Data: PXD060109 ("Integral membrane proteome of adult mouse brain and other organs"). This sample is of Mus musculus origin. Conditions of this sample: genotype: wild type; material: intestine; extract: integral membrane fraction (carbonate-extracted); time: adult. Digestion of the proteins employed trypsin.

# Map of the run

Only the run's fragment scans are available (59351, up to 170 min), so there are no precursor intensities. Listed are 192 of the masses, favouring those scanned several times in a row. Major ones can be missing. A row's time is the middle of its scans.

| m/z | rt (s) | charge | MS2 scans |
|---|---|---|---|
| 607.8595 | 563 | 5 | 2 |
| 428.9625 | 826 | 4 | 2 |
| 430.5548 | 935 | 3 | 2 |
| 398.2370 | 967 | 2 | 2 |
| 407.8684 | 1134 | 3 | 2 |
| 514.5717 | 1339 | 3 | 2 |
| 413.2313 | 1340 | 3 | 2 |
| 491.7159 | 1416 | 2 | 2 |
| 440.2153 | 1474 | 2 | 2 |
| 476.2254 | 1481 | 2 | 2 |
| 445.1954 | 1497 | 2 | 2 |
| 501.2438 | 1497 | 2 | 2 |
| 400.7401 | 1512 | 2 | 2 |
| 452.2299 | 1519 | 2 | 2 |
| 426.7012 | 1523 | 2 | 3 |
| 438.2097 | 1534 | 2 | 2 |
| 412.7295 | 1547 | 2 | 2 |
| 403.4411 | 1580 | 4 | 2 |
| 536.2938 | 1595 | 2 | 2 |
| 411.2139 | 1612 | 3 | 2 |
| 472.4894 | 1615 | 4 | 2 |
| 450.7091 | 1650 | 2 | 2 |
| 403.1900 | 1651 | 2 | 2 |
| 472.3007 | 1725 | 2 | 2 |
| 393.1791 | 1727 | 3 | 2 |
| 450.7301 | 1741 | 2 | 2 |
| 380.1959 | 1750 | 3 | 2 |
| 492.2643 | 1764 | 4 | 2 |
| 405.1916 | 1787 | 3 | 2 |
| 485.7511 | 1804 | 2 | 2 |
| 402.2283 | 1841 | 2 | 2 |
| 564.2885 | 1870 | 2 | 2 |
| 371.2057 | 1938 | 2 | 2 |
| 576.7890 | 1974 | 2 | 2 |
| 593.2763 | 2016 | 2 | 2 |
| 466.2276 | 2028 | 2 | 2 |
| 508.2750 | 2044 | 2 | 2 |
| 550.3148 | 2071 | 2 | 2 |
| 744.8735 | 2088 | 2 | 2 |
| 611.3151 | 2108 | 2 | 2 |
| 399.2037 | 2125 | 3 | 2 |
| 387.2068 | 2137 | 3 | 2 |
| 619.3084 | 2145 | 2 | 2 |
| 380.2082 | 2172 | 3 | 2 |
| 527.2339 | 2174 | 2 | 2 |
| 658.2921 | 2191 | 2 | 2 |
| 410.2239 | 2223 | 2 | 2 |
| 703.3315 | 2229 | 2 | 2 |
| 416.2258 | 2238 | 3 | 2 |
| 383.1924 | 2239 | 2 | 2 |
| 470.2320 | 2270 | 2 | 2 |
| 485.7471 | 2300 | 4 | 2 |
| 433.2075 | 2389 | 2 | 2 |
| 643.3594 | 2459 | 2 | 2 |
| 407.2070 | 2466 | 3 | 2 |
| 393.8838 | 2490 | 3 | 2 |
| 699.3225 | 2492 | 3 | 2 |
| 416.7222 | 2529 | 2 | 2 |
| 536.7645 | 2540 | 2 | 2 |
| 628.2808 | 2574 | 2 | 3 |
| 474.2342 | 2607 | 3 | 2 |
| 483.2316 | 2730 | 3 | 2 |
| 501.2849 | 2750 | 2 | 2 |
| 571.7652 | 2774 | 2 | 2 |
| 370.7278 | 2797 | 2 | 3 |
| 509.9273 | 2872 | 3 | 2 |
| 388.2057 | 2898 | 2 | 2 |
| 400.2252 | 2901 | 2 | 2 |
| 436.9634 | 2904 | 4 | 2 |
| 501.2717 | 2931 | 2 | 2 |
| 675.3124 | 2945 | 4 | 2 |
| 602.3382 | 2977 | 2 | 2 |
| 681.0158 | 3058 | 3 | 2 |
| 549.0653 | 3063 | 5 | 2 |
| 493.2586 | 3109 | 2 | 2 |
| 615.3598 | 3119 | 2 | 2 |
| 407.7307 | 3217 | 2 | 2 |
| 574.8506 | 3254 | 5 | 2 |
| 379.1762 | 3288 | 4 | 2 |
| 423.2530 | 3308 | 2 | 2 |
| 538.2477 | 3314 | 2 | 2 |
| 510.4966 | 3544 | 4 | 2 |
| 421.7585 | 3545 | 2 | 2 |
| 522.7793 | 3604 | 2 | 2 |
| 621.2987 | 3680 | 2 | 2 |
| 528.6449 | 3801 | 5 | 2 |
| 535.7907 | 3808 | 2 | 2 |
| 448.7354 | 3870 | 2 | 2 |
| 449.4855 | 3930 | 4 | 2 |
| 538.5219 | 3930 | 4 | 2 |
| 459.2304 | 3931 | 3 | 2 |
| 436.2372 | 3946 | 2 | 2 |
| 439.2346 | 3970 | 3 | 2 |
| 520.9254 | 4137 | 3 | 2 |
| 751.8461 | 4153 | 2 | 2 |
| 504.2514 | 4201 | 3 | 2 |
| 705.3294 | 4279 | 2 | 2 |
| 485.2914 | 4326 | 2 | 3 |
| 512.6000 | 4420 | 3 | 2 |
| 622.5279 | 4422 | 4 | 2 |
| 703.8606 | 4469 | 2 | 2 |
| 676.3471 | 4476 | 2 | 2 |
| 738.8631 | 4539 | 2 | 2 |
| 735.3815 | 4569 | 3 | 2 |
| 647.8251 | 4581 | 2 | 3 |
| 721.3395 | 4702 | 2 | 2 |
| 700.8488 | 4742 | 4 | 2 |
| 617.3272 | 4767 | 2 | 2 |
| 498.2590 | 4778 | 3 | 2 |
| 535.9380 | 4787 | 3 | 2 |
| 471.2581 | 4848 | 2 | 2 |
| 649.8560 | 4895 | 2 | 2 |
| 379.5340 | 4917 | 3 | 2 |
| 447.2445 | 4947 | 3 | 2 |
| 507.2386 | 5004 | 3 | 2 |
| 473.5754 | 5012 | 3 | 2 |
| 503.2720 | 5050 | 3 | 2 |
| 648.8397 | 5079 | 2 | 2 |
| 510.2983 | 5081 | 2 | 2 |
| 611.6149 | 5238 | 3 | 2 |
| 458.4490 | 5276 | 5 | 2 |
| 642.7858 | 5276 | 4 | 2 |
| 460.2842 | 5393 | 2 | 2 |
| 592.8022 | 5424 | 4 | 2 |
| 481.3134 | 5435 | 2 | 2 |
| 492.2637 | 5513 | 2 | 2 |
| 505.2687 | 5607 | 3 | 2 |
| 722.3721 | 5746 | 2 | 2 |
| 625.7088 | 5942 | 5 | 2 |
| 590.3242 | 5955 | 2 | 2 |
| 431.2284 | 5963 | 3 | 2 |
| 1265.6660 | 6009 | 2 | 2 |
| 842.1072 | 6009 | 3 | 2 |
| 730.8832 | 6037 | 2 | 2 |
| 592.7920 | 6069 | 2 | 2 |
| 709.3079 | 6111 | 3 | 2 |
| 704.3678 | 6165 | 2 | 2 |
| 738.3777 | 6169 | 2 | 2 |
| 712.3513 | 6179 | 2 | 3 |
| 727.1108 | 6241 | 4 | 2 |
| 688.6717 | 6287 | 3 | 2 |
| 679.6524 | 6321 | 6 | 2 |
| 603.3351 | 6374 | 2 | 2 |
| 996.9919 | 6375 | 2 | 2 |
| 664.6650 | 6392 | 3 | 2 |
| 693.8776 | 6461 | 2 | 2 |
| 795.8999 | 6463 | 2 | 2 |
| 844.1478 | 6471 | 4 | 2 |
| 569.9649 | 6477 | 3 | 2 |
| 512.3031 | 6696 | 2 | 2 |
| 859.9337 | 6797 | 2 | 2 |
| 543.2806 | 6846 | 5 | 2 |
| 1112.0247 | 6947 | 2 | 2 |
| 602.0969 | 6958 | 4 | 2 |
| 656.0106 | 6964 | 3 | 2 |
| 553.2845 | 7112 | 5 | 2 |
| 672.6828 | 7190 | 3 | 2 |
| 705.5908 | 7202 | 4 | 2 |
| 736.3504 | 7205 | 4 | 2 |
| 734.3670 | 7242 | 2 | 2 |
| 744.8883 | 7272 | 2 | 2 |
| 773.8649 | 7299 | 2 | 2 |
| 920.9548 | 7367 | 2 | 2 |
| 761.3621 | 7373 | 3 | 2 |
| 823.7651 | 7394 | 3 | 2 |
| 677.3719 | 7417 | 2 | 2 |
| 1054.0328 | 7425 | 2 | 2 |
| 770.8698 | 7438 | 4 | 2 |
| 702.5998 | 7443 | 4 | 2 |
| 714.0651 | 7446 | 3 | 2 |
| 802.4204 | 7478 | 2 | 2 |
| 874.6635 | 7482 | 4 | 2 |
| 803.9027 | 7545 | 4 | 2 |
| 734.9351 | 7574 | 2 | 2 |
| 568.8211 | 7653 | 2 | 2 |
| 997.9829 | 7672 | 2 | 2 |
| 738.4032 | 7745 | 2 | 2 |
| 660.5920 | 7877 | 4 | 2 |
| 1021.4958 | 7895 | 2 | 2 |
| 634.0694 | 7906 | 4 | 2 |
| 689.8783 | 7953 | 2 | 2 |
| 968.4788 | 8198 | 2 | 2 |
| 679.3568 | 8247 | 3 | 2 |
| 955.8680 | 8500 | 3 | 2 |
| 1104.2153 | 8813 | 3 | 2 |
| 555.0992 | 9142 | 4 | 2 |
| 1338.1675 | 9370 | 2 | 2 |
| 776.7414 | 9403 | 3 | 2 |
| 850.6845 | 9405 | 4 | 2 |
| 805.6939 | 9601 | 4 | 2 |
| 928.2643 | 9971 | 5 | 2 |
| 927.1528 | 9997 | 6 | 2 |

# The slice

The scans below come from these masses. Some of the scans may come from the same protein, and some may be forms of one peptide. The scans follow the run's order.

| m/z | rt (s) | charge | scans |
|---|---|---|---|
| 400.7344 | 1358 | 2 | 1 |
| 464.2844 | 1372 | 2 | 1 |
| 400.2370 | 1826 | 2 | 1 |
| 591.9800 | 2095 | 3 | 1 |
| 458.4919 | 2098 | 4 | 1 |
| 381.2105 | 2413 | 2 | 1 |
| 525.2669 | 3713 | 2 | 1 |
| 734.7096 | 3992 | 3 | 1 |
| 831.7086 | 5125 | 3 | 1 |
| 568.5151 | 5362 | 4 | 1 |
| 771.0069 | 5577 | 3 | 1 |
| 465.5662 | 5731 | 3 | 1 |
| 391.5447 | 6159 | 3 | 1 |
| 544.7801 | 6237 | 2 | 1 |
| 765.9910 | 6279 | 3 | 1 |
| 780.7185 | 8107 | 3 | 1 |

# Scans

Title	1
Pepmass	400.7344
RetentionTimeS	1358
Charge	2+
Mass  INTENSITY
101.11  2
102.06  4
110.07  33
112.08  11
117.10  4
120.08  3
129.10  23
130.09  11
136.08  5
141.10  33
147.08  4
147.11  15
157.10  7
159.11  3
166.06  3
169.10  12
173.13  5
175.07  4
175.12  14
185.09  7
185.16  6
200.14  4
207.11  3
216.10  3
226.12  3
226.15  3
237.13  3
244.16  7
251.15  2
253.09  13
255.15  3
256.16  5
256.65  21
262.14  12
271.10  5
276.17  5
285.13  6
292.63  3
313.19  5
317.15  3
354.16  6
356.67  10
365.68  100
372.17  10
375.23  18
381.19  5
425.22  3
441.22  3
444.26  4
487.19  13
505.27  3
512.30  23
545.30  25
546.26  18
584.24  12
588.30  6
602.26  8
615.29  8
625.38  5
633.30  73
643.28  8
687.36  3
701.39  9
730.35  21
Top candidate: VK[Formyl]TTAPR
Probability correct: 35%
Next best: [Formyl]-VKTTAPR [5%]
These differ only in where the modification sits.
Peak labels (first sequence):
175.12	y1
444.26	y4
545.30	y5
701.39	y6
256.16	b2
255.15	y2-17

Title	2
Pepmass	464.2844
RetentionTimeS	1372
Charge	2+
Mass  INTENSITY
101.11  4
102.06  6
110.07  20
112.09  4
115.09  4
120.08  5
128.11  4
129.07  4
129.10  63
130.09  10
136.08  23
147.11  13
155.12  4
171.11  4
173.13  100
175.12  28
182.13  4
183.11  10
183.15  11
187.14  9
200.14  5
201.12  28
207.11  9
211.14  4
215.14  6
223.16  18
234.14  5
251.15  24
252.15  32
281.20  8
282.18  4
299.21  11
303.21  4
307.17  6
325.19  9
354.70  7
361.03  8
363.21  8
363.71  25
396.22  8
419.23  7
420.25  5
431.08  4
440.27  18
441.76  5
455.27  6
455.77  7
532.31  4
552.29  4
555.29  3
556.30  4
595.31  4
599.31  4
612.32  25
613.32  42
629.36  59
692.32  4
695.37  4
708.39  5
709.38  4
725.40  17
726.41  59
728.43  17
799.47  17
Top candidate: KAVPLNASK
Probability correct: 99%
Peak labels:
147.11	y1
234.14	y2
419.23	y4
532.31	y5
629.36	y6
728.43	y7
799.47	y8
200.14	b2
299.21	b3
129.10	y1-18
130.09	y1-17
182.13	b2-18
183.11	b2-17
281.20	b3-18
282.18	b3-17
101.11	a1
455.77	parent-17^2
325.19	internal PLN
396.22	internal PLNA

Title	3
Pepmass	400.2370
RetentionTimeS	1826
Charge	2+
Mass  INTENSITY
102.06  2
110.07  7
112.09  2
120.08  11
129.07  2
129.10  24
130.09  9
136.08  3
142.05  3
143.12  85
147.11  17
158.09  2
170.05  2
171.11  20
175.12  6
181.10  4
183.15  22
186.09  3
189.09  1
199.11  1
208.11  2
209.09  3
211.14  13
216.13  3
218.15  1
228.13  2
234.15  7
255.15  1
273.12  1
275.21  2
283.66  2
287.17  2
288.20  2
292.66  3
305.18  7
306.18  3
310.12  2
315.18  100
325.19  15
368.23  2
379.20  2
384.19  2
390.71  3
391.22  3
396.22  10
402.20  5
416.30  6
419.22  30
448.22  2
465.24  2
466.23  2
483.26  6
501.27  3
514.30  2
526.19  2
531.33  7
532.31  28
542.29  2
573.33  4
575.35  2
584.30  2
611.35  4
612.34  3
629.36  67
Compared with scan 2, this peptide measures about 128.09 Da lighter. Recurring here: scan 2's y1, y2, y4, y5 and y6. Shifted by that mass: scan 2's b3 to 171.11 (b2 here).
Top candidate: AVPLNASK
Probability correct: 99%
Peak labels:
147.11	y1
234.15	y2
305.18	y3
419.22	y4
532.31	y5
629.36	y6
315.18	y6^2
171.11	b2
129.10	y1-18
130.09	y1-17
216.13	y2-18
402.20	y4-17
514.30	y5-18
611.35	y6-18
612.34	y6-17
306.18	y6-18^2
143.12	a2
158.09	internal NA-28
183.15	internal PL-28
186.09	internal NA
211.14	internal PL
228.13	internal LN
273.12	internal NAS
325.19	internal PLN
396.22	internal PLNA
483.26	internal PLNAS

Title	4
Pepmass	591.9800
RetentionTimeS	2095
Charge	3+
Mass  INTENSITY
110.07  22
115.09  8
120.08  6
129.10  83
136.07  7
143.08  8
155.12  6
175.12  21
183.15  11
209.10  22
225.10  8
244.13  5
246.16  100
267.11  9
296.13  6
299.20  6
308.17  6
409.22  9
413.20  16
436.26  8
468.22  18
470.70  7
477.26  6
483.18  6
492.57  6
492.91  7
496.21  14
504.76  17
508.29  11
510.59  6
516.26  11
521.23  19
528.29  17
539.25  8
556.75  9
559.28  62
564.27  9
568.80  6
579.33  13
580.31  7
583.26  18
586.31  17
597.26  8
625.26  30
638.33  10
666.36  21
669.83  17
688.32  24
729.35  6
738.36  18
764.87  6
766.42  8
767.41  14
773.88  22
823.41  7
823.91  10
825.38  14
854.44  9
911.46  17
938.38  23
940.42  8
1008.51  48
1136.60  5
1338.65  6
Top candidate: KVAHSDKPGSTSAVSFR
Probability correct: 99%
Peak labels:
175.12	y1
409.22	y3
508.29	y4
579.33	y5
666.36	y6
767.41	y7
854.44	y8
911.46	y9
1008.51	y10
504.76	y10^2
1136.60	y11
568.80	y11^2
1338.65	y13
669.83	y13^2
738.36	y14^2
492.57	y14^3
773.88	y15^2
516.26	y15^3
823.41	y16^2
299.20	b3
436.26	b4
638.33	b6
766.42	b7
729.35	y14-18^2
764.87	y15-18^2
586.31	parent-17^3
296.13	internal AHS
468.22	internal HSDK
110.07	immonium H
120.08	immonium F
492.91	y14^3 isotope
823.91	y16^2 isotope

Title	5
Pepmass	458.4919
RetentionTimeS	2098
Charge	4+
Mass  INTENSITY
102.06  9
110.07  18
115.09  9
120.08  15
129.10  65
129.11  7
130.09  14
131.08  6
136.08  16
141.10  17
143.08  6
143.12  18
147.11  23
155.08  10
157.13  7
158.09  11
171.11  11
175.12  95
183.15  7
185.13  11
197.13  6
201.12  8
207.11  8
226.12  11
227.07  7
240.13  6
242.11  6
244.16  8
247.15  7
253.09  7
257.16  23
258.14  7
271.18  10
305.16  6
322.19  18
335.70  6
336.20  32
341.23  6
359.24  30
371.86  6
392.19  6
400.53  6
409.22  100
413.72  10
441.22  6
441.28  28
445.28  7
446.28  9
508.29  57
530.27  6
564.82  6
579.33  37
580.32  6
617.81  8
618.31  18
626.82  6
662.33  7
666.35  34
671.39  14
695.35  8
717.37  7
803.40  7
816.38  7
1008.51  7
Compared with scan 4, this peptide measures about 57.02 Da heavier. Recurring here: that scan's y1, y3, y4, y5, y6 and y10. Moved by the same mass: scan 4's b6 to 695.35.
Top candidate: KVAH[Carbamidomethyl]SDKPGSTSAVSFR
Probability correct: 65%
Peak labels:
175.12	y1
322.19	y2
409.22	y3
508.29	y4
579.33	y5
666.35	y6
1008.51	y10
247.15	b4^2
580.32	b5
695.35	b6
626.82	b12^2
662.33	b13^2
158.09	y1-17
305.16	y2-17
392.19	y3-17
141.10	b3-18^2
617.81	b12-18^2
618.31	b12-17^2
143.12	internal VA-28
155.08	internal PG
171.11	internal VA
240.13	internal SAV-18
242.11	internal PGS
258.14	internal SAV
110.07	immonium H
120.08	immonium F
129.11	immonium R

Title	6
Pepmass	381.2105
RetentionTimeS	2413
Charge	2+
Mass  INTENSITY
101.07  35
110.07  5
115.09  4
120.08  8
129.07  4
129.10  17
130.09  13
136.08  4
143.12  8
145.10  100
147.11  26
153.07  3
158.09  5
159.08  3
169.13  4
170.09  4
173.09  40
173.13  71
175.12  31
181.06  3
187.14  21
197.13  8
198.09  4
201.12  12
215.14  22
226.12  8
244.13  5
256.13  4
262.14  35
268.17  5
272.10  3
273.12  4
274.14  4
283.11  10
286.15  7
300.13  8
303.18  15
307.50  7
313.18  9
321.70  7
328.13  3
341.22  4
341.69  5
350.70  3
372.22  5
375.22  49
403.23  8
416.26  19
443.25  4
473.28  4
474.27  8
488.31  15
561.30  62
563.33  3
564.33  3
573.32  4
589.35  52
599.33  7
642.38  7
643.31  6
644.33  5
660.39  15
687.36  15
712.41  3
Top candidate: unknown

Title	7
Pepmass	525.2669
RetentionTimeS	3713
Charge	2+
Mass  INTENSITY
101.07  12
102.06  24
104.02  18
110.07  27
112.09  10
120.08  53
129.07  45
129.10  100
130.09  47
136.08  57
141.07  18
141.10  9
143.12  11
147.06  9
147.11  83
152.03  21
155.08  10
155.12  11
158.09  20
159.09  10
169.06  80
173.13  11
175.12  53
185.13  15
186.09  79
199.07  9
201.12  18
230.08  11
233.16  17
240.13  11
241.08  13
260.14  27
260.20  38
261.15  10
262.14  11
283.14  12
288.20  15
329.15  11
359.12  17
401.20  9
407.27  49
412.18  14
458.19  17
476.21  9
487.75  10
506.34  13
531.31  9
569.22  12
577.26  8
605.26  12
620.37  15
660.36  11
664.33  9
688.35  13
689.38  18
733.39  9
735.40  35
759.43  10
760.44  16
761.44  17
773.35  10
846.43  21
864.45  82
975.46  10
Top candidate: GQEDNVFIK
Probability correct: 99%
Peak labels:
147.11	y1
260.20	y2
407.27	y3
506.34	y4
620.37	y5
735.40	y6
864.45	y7
186.09	b2
129.10	y1-18
130.09	y1-17
846.43	y7-18
487.75	y8-18^2
169.06	b2-17
158.09	a2
230.08	internal DN
329.15	internal DNV
359.12	internal EDN
458.19	internal EDNV
476.21	internal DNVF
101.07	immonium Q
102.06	immonium E
120.08	immonium F

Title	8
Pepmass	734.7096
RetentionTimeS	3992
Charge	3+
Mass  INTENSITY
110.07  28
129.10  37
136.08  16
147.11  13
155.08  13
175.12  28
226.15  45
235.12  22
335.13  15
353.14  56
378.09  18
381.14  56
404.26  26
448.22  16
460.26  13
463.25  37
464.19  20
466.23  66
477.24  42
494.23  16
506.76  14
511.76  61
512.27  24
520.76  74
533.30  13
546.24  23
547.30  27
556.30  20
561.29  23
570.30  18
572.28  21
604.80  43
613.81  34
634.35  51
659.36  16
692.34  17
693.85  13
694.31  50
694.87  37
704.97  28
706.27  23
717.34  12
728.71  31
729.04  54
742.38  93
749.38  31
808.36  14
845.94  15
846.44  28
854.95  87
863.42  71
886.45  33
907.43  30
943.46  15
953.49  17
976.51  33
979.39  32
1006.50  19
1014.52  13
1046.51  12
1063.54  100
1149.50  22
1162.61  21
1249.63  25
Top candidate: [Gln->pyro-Glu]-QDGPLPKPHSVSLNDTETRK
Probability correct: 99%
Peak labels:
147.11	y1
404.26	y3
533.30	y4
634.35	y5
749.38	y6
863.42	y7
976.51	y8
1063.54	y9
1162.61	y10
1249.63	y11
693.85	y12^2
742.38	y13^2
854.95	y15^2
659.36	y18^3
381.14	b4
494.23	b5
953.49	b9
477.24	b9^2
520.76	b10^2
570.30	b11^2
613.81	b12^2
129.10	y1-18
1046.51	y9-17
845.94	y15-18^2
846.44	y15-17^2
511.76	b10-18^2
561.29	b11-18^2
604.80	b12-18^2
353.14	a4
466.23	a5
728.71	parent-18^3
729.04	parent-17^3
155.08	internal GP
226.15	internal PK
235.12	internal PH
460.26	internal PKPH
547.30	internal PKPHS
110.07	immonium H

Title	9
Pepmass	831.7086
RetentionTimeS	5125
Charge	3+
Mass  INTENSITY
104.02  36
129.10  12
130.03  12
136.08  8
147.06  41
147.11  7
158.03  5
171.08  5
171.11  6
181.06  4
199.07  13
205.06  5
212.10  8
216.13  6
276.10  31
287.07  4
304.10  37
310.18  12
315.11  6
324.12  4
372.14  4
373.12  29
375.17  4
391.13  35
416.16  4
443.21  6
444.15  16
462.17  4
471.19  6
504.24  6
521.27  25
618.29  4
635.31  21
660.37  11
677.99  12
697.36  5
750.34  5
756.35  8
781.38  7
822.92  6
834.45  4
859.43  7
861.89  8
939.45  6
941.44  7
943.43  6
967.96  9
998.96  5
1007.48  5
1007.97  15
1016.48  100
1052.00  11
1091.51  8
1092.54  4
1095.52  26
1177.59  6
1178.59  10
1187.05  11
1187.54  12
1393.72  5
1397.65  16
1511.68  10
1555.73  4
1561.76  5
Top candidate: unidentified

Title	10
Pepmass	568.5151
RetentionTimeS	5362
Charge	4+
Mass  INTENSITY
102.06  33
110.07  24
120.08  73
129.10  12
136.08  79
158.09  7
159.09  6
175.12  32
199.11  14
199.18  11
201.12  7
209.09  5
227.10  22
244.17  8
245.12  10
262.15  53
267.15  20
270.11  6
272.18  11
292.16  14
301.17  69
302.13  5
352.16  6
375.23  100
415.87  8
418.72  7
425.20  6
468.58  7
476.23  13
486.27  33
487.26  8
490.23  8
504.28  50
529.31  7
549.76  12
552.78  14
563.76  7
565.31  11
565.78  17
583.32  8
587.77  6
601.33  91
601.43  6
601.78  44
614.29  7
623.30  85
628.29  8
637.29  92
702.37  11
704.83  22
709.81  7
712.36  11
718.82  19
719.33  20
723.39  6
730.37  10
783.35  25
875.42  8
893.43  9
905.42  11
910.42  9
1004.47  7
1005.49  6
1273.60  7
Top candidate: TVQC[Carbamidomethyl]LSYTGQASVDC[Carbamidomethyl]PETVR
Probability correct: 90%
Peak labels:
175.12	y1
375.23	y3
504.28	y4
601.33	y5
301.17	y5^2
201.12	b2
158.09	y1-17
486.27	y4-18
583.32	y5-18
292.16	y5-18^2
783.35	y14-17^2
102.06	immonium E
136.08	immonium Y

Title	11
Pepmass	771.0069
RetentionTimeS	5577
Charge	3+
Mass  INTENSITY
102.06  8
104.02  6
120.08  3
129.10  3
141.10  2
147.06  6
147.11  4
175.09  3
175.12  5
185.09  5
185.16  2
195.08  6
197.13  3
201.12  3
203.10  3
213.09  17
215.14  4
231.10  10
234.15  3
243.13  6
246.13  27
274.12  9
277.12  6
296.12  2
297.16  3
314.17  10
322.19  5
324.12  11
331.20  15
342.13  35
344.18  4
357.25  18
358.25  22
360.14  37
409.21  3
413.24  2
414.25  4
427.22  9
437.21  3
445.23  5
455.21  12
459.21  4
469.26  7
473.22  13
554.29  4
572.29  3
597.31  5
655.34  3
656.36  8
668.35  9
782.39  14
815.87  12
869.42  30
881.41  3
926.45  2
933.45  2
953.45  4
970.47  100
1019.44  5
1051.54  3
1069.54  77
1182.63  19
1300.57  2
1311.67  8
Top candidate: C[Propionamide]VFEMPNENDKLNDMEPSK
Probability correct: 40%
Peak labels:
147.11	y1
234.15	y2
331.20	y3
933.45	y8
815.87	y14^2
881.41	y15^2
1019.44	y17^2
274.12	b2
129.10	y1-18
314.17	y3-17
147.06	a1
246.13	a2
102.06	immonium E
120.08	immonium F

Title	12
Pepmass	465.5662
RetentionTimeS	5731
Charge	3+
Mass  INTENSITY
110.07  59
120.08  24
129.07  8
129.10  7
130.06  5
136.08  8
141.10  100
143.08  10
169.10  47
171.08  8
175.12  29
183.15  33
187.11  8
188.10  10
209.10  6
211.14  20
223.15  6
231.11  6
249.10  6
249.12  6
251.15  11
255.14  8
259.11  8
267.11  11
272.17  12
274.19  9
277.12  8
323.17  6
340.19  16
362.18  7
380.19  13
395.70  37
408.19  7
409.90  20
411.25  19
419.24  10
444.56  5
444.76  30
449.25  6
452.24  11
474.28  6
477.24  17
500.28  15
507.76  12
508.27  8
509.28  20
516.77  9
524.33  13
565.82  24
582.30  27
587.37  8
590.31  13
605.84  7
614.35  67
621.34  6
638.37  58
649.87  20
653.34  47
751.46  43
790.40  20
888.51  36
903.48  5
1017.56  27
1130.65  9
Top candidate: NTFEIHAYFPR
Probability correct: 99%
Peak labels:
175.12	y1
272.17	y2
419.24	y3
582.30	y4
653.34	y5
790.40	y6
395.70	y6^2
903.48	y7
452.24	y7^2
516.77	y8^2
255.14	y2-17
507.76	y8-18^2
188.10	a2
362.18	internal EIH-18
380.19	internal EIH
110.07	immonium H
120.08	immonium F
136.08	immonium Y

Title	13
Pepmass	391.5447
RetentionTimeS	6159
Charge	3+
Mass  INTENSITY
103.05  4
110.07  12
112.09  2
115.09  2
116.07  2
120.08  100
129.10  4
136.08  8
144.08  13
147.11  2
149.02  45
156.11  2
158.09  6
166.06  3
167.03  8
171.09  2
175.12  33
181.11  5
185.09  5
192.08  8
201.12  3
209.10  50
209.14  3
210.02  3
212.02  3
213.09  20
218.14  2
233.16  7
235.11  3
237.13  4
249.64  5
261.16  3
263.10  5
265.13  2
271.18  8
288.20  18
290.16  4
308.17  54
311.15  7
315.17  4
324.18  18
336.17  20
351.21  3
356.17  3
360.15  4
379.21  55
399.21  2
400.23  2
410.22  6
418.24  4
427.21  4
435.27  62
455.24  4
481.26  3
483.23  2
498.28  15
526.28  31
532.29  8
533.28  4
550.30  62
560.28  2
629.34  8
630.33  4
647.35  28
Top candidate: AHVAFPDFLR
Probability correct: 99%
Peak labels:
175.12	y1
288.20	y2
435.27	y3
218.14	y3^2
550.30	y4
647.35	y5
324.18	y5^2
209.10	b2
308.17	b3
379.21	b4
526.28	b5
158.09	y1-17
271.18	y2-17
418.24	y3-17
532.29	y4-18
629.34	y5-18
315.17	y5-18^2
290.16	b3-18
181.11	a2
351.21	a4
498.28	a5
185.09	internal PD-28
209.14	internal HV-28
213.09	internal PD
233.16	internal FL-28
235.11	internal DF-28
237.13	internal HV
261.16	internal FL
263.10	internal DF
360.15	internal FPD
455.24	internal HVAF
110.07	immonium H
112.09	immonium R-17
120.08	immonium F

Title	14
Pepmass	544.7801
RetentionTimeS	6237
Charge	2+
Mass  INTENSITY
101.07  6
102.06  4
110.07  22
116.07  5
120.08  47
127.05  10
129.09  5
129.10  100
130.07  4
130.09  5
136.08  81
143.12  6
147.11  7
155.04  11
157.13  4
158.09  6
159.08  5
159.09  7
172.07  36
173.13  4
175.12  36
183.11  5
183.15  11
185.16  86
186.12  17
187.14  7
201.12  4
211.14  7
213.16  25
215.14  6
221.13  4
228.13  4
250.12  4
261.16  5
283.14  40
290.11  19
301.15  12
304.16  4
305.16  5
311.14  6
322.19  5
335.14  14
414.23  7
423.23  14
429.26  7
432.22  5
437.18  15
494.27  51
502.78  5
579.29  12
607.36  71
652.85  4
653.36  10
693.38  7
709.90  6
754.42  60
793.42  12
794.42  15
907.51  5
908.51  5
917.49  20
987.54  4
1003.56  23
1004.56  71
Top candidate: GNYFLATFR
Probability correct: 99%
Peak labels:
175.12	y1
322.19	y2
423.23	y3
494.27	y4
607.36	y5
754.42	y6
917.49	y7
172.07	b2
335.14	b3
158.09	y1-17
305.16	y2-17
155.04	b2-17
261.16	internal FL
311.14	internal YF
120.08	immonium F
136.08	immonium Y

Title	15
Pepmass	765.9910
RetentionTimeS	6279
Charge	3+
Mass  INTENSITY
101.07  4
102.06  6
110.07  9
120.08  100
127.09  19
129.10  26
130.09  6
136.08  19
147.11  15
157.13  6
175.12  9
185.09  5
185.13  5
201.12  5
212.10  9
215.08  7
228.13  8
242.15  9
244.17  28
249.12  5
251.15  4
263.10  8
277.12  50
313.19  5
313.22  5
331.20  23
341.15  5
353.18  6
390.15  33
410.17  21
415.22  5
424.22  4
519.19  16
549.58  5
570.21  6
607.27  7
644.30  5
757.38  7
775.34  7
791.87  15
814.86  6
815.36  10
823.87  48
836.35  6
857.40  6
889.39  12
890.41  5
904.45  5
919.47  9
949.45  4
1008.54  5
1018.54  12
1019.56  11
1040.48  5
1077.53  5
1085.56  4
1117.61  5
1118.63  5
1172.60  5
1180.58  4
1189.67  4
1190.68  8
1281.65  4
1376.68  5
Top candidate: C[Pyro-carbamidomethyl]VFEMPNENDKLNDM[Oxidation]EPSK
Probability correct: 70%
Peak labels:
147.11	y1
331.20	y3
607.27	y5
836.35	y7
1077.53	y9
775.34	y13^2
823.87	y14^2
889.39	y15^2
390.15	b3
519.19	b4
129.10	y1-18
130.09	y1-17
313.19	y3-18
410.17	y7-17^2
791.87	y14-64^2
814.86	y14-18^2
815.36	y14-17^2
215.08	a2
185.09	internal PS
212.10	internal PN
228.13	internal LN
249.12	internal FE-28
277.12	internal FE
341.15	internal PNE
102.06	immonium E
120.08	immonium F

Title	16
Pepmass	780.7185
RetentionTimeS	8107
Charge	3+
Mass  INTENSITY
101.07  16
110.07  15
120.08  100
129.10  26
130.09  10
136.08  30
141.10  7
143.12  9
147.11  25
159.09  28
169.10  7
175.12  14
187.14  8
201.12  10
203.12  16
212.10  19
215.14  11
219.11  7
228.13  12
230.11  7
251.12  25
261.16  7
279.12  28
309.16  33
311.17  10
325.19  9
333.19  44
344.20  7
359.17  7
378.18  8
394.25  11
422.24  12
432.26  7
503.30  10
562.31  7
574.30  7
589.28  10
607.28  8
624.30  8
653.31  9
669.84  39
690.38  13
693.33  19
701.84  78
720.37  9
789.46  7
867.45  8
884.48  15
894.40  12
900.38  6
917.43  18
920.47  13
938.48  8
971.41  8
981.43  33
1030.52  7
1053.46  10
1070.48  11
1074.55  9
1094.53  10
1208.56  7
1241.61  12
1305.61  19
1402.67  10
Top candidate: FMVQTIFAPPNISDM[Oxidation]EAVWK
Probability correct: 99%
Peak labels:
147.11	y1
333.19	y2
432.26	y3
503.30	y4
894.40	y7
981.43	y8
1094.53	y9
1208.56	y10
1305.61	y11
653.31	y11^2
1402.67	y12
701.84	y12^2
279.12	b2
378.18	b3
607.28	b5
720.37	b6
867.45	b7
938.48	b8
129.10	y1-18
130.09	y1-17
917.43	y8-64
1030.52	y9-64
1241.61	y11-64
669.84	y12-64^2
693.33	y12-17^2
589.28	b5-18
920.47	b8-18
251.12	a2
141.10	internal AP-28
169.10	internal AP
187.14	internal TI-28
201.12	internal IS
212.10	internal PN
215.14	internal TI
219.11	internal FA
228.13	internal VQ
230.11	internal QT
261.16	internal IF
309.16	internal PPN
325.19	internal PNI
359.17	internal MVQ
422.24	internal PPNI
624.30	internal PPNISD
101.07	immonium Q
120.08	immonium F
159.09	immonium W

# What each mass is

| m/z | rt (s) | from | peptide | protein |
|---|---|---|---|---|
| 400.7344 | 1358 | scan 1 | VK[Formyl]TTAPR (only a guess) | Vapa, if the peptide is right |
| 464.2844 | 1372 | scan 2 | KAVPLNASK | Vapa |
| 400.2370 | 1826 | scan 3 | AVPLNASK | Vapa |
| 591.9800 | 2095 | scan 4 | KVAHSDKPGSTSAVSFR | Vapa |
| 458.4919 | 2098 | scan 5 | KVAH[Carbamidomethyl]SDKPGSTSAVSFR (uncertain) | Vapa, if the peptide is right |
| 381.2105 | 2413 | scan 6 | no label | - |
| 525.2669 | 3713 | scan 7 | GQEDNVFIK | Mgam2-ps |
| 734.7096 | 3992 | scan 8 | [Gln->pyro-Glu]-QDGPLPKPHSVSLNDTETRK | Vapa |
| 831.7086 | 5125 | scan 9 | no label | - |
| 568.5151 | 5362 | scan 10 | TVQC[Carbamidomethyl]LSYTGQASVDC[Carbamidomethyl]PETVR | - |
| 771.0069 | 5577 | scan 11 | C[Propionamide]VFEMPNENDKLNDMEPSK (only a guess) | Vapa, if the peptide is right |
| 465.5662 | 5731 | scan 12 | NTFEIHAYFPR | Mgam2-ps |
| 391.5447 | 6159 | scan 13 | AHVAFPDFLR | Mgam2-ps |
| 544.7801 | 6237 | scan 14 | GNYFLATFR | Mgam2-ps |
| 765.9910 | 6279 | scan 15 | C[Pyro-carbamidomethyl]VFEMPNENDKLNDM[Oxidation]EPSK (uncertain) | Vapa, if the peptide is right |
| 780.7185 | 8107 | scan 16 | FMVQTIFAPPNISDM[Oxidation]EAVWK | Vapa |

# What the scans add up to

- Scans 2, 3, 4, 8 and 16: 5 peptides of Vesicle-associated membrane protein-associated protein A (Vapa, Q9WV55). These scans cover residues 95-114, 146-174 and 205-221 of its 249 residues. Scans 1, 5, 11 and 15 may belong here too.
- Scans 7, 12, 13 and 14: 4 peptides of Sucrase-isomaltase, intestinal (Mgam2-ps, A0A571BDS5). These scans cover residues 1296-1304, 1340-1349, 1630-1640 and 1725-1733 of its 2379 residues.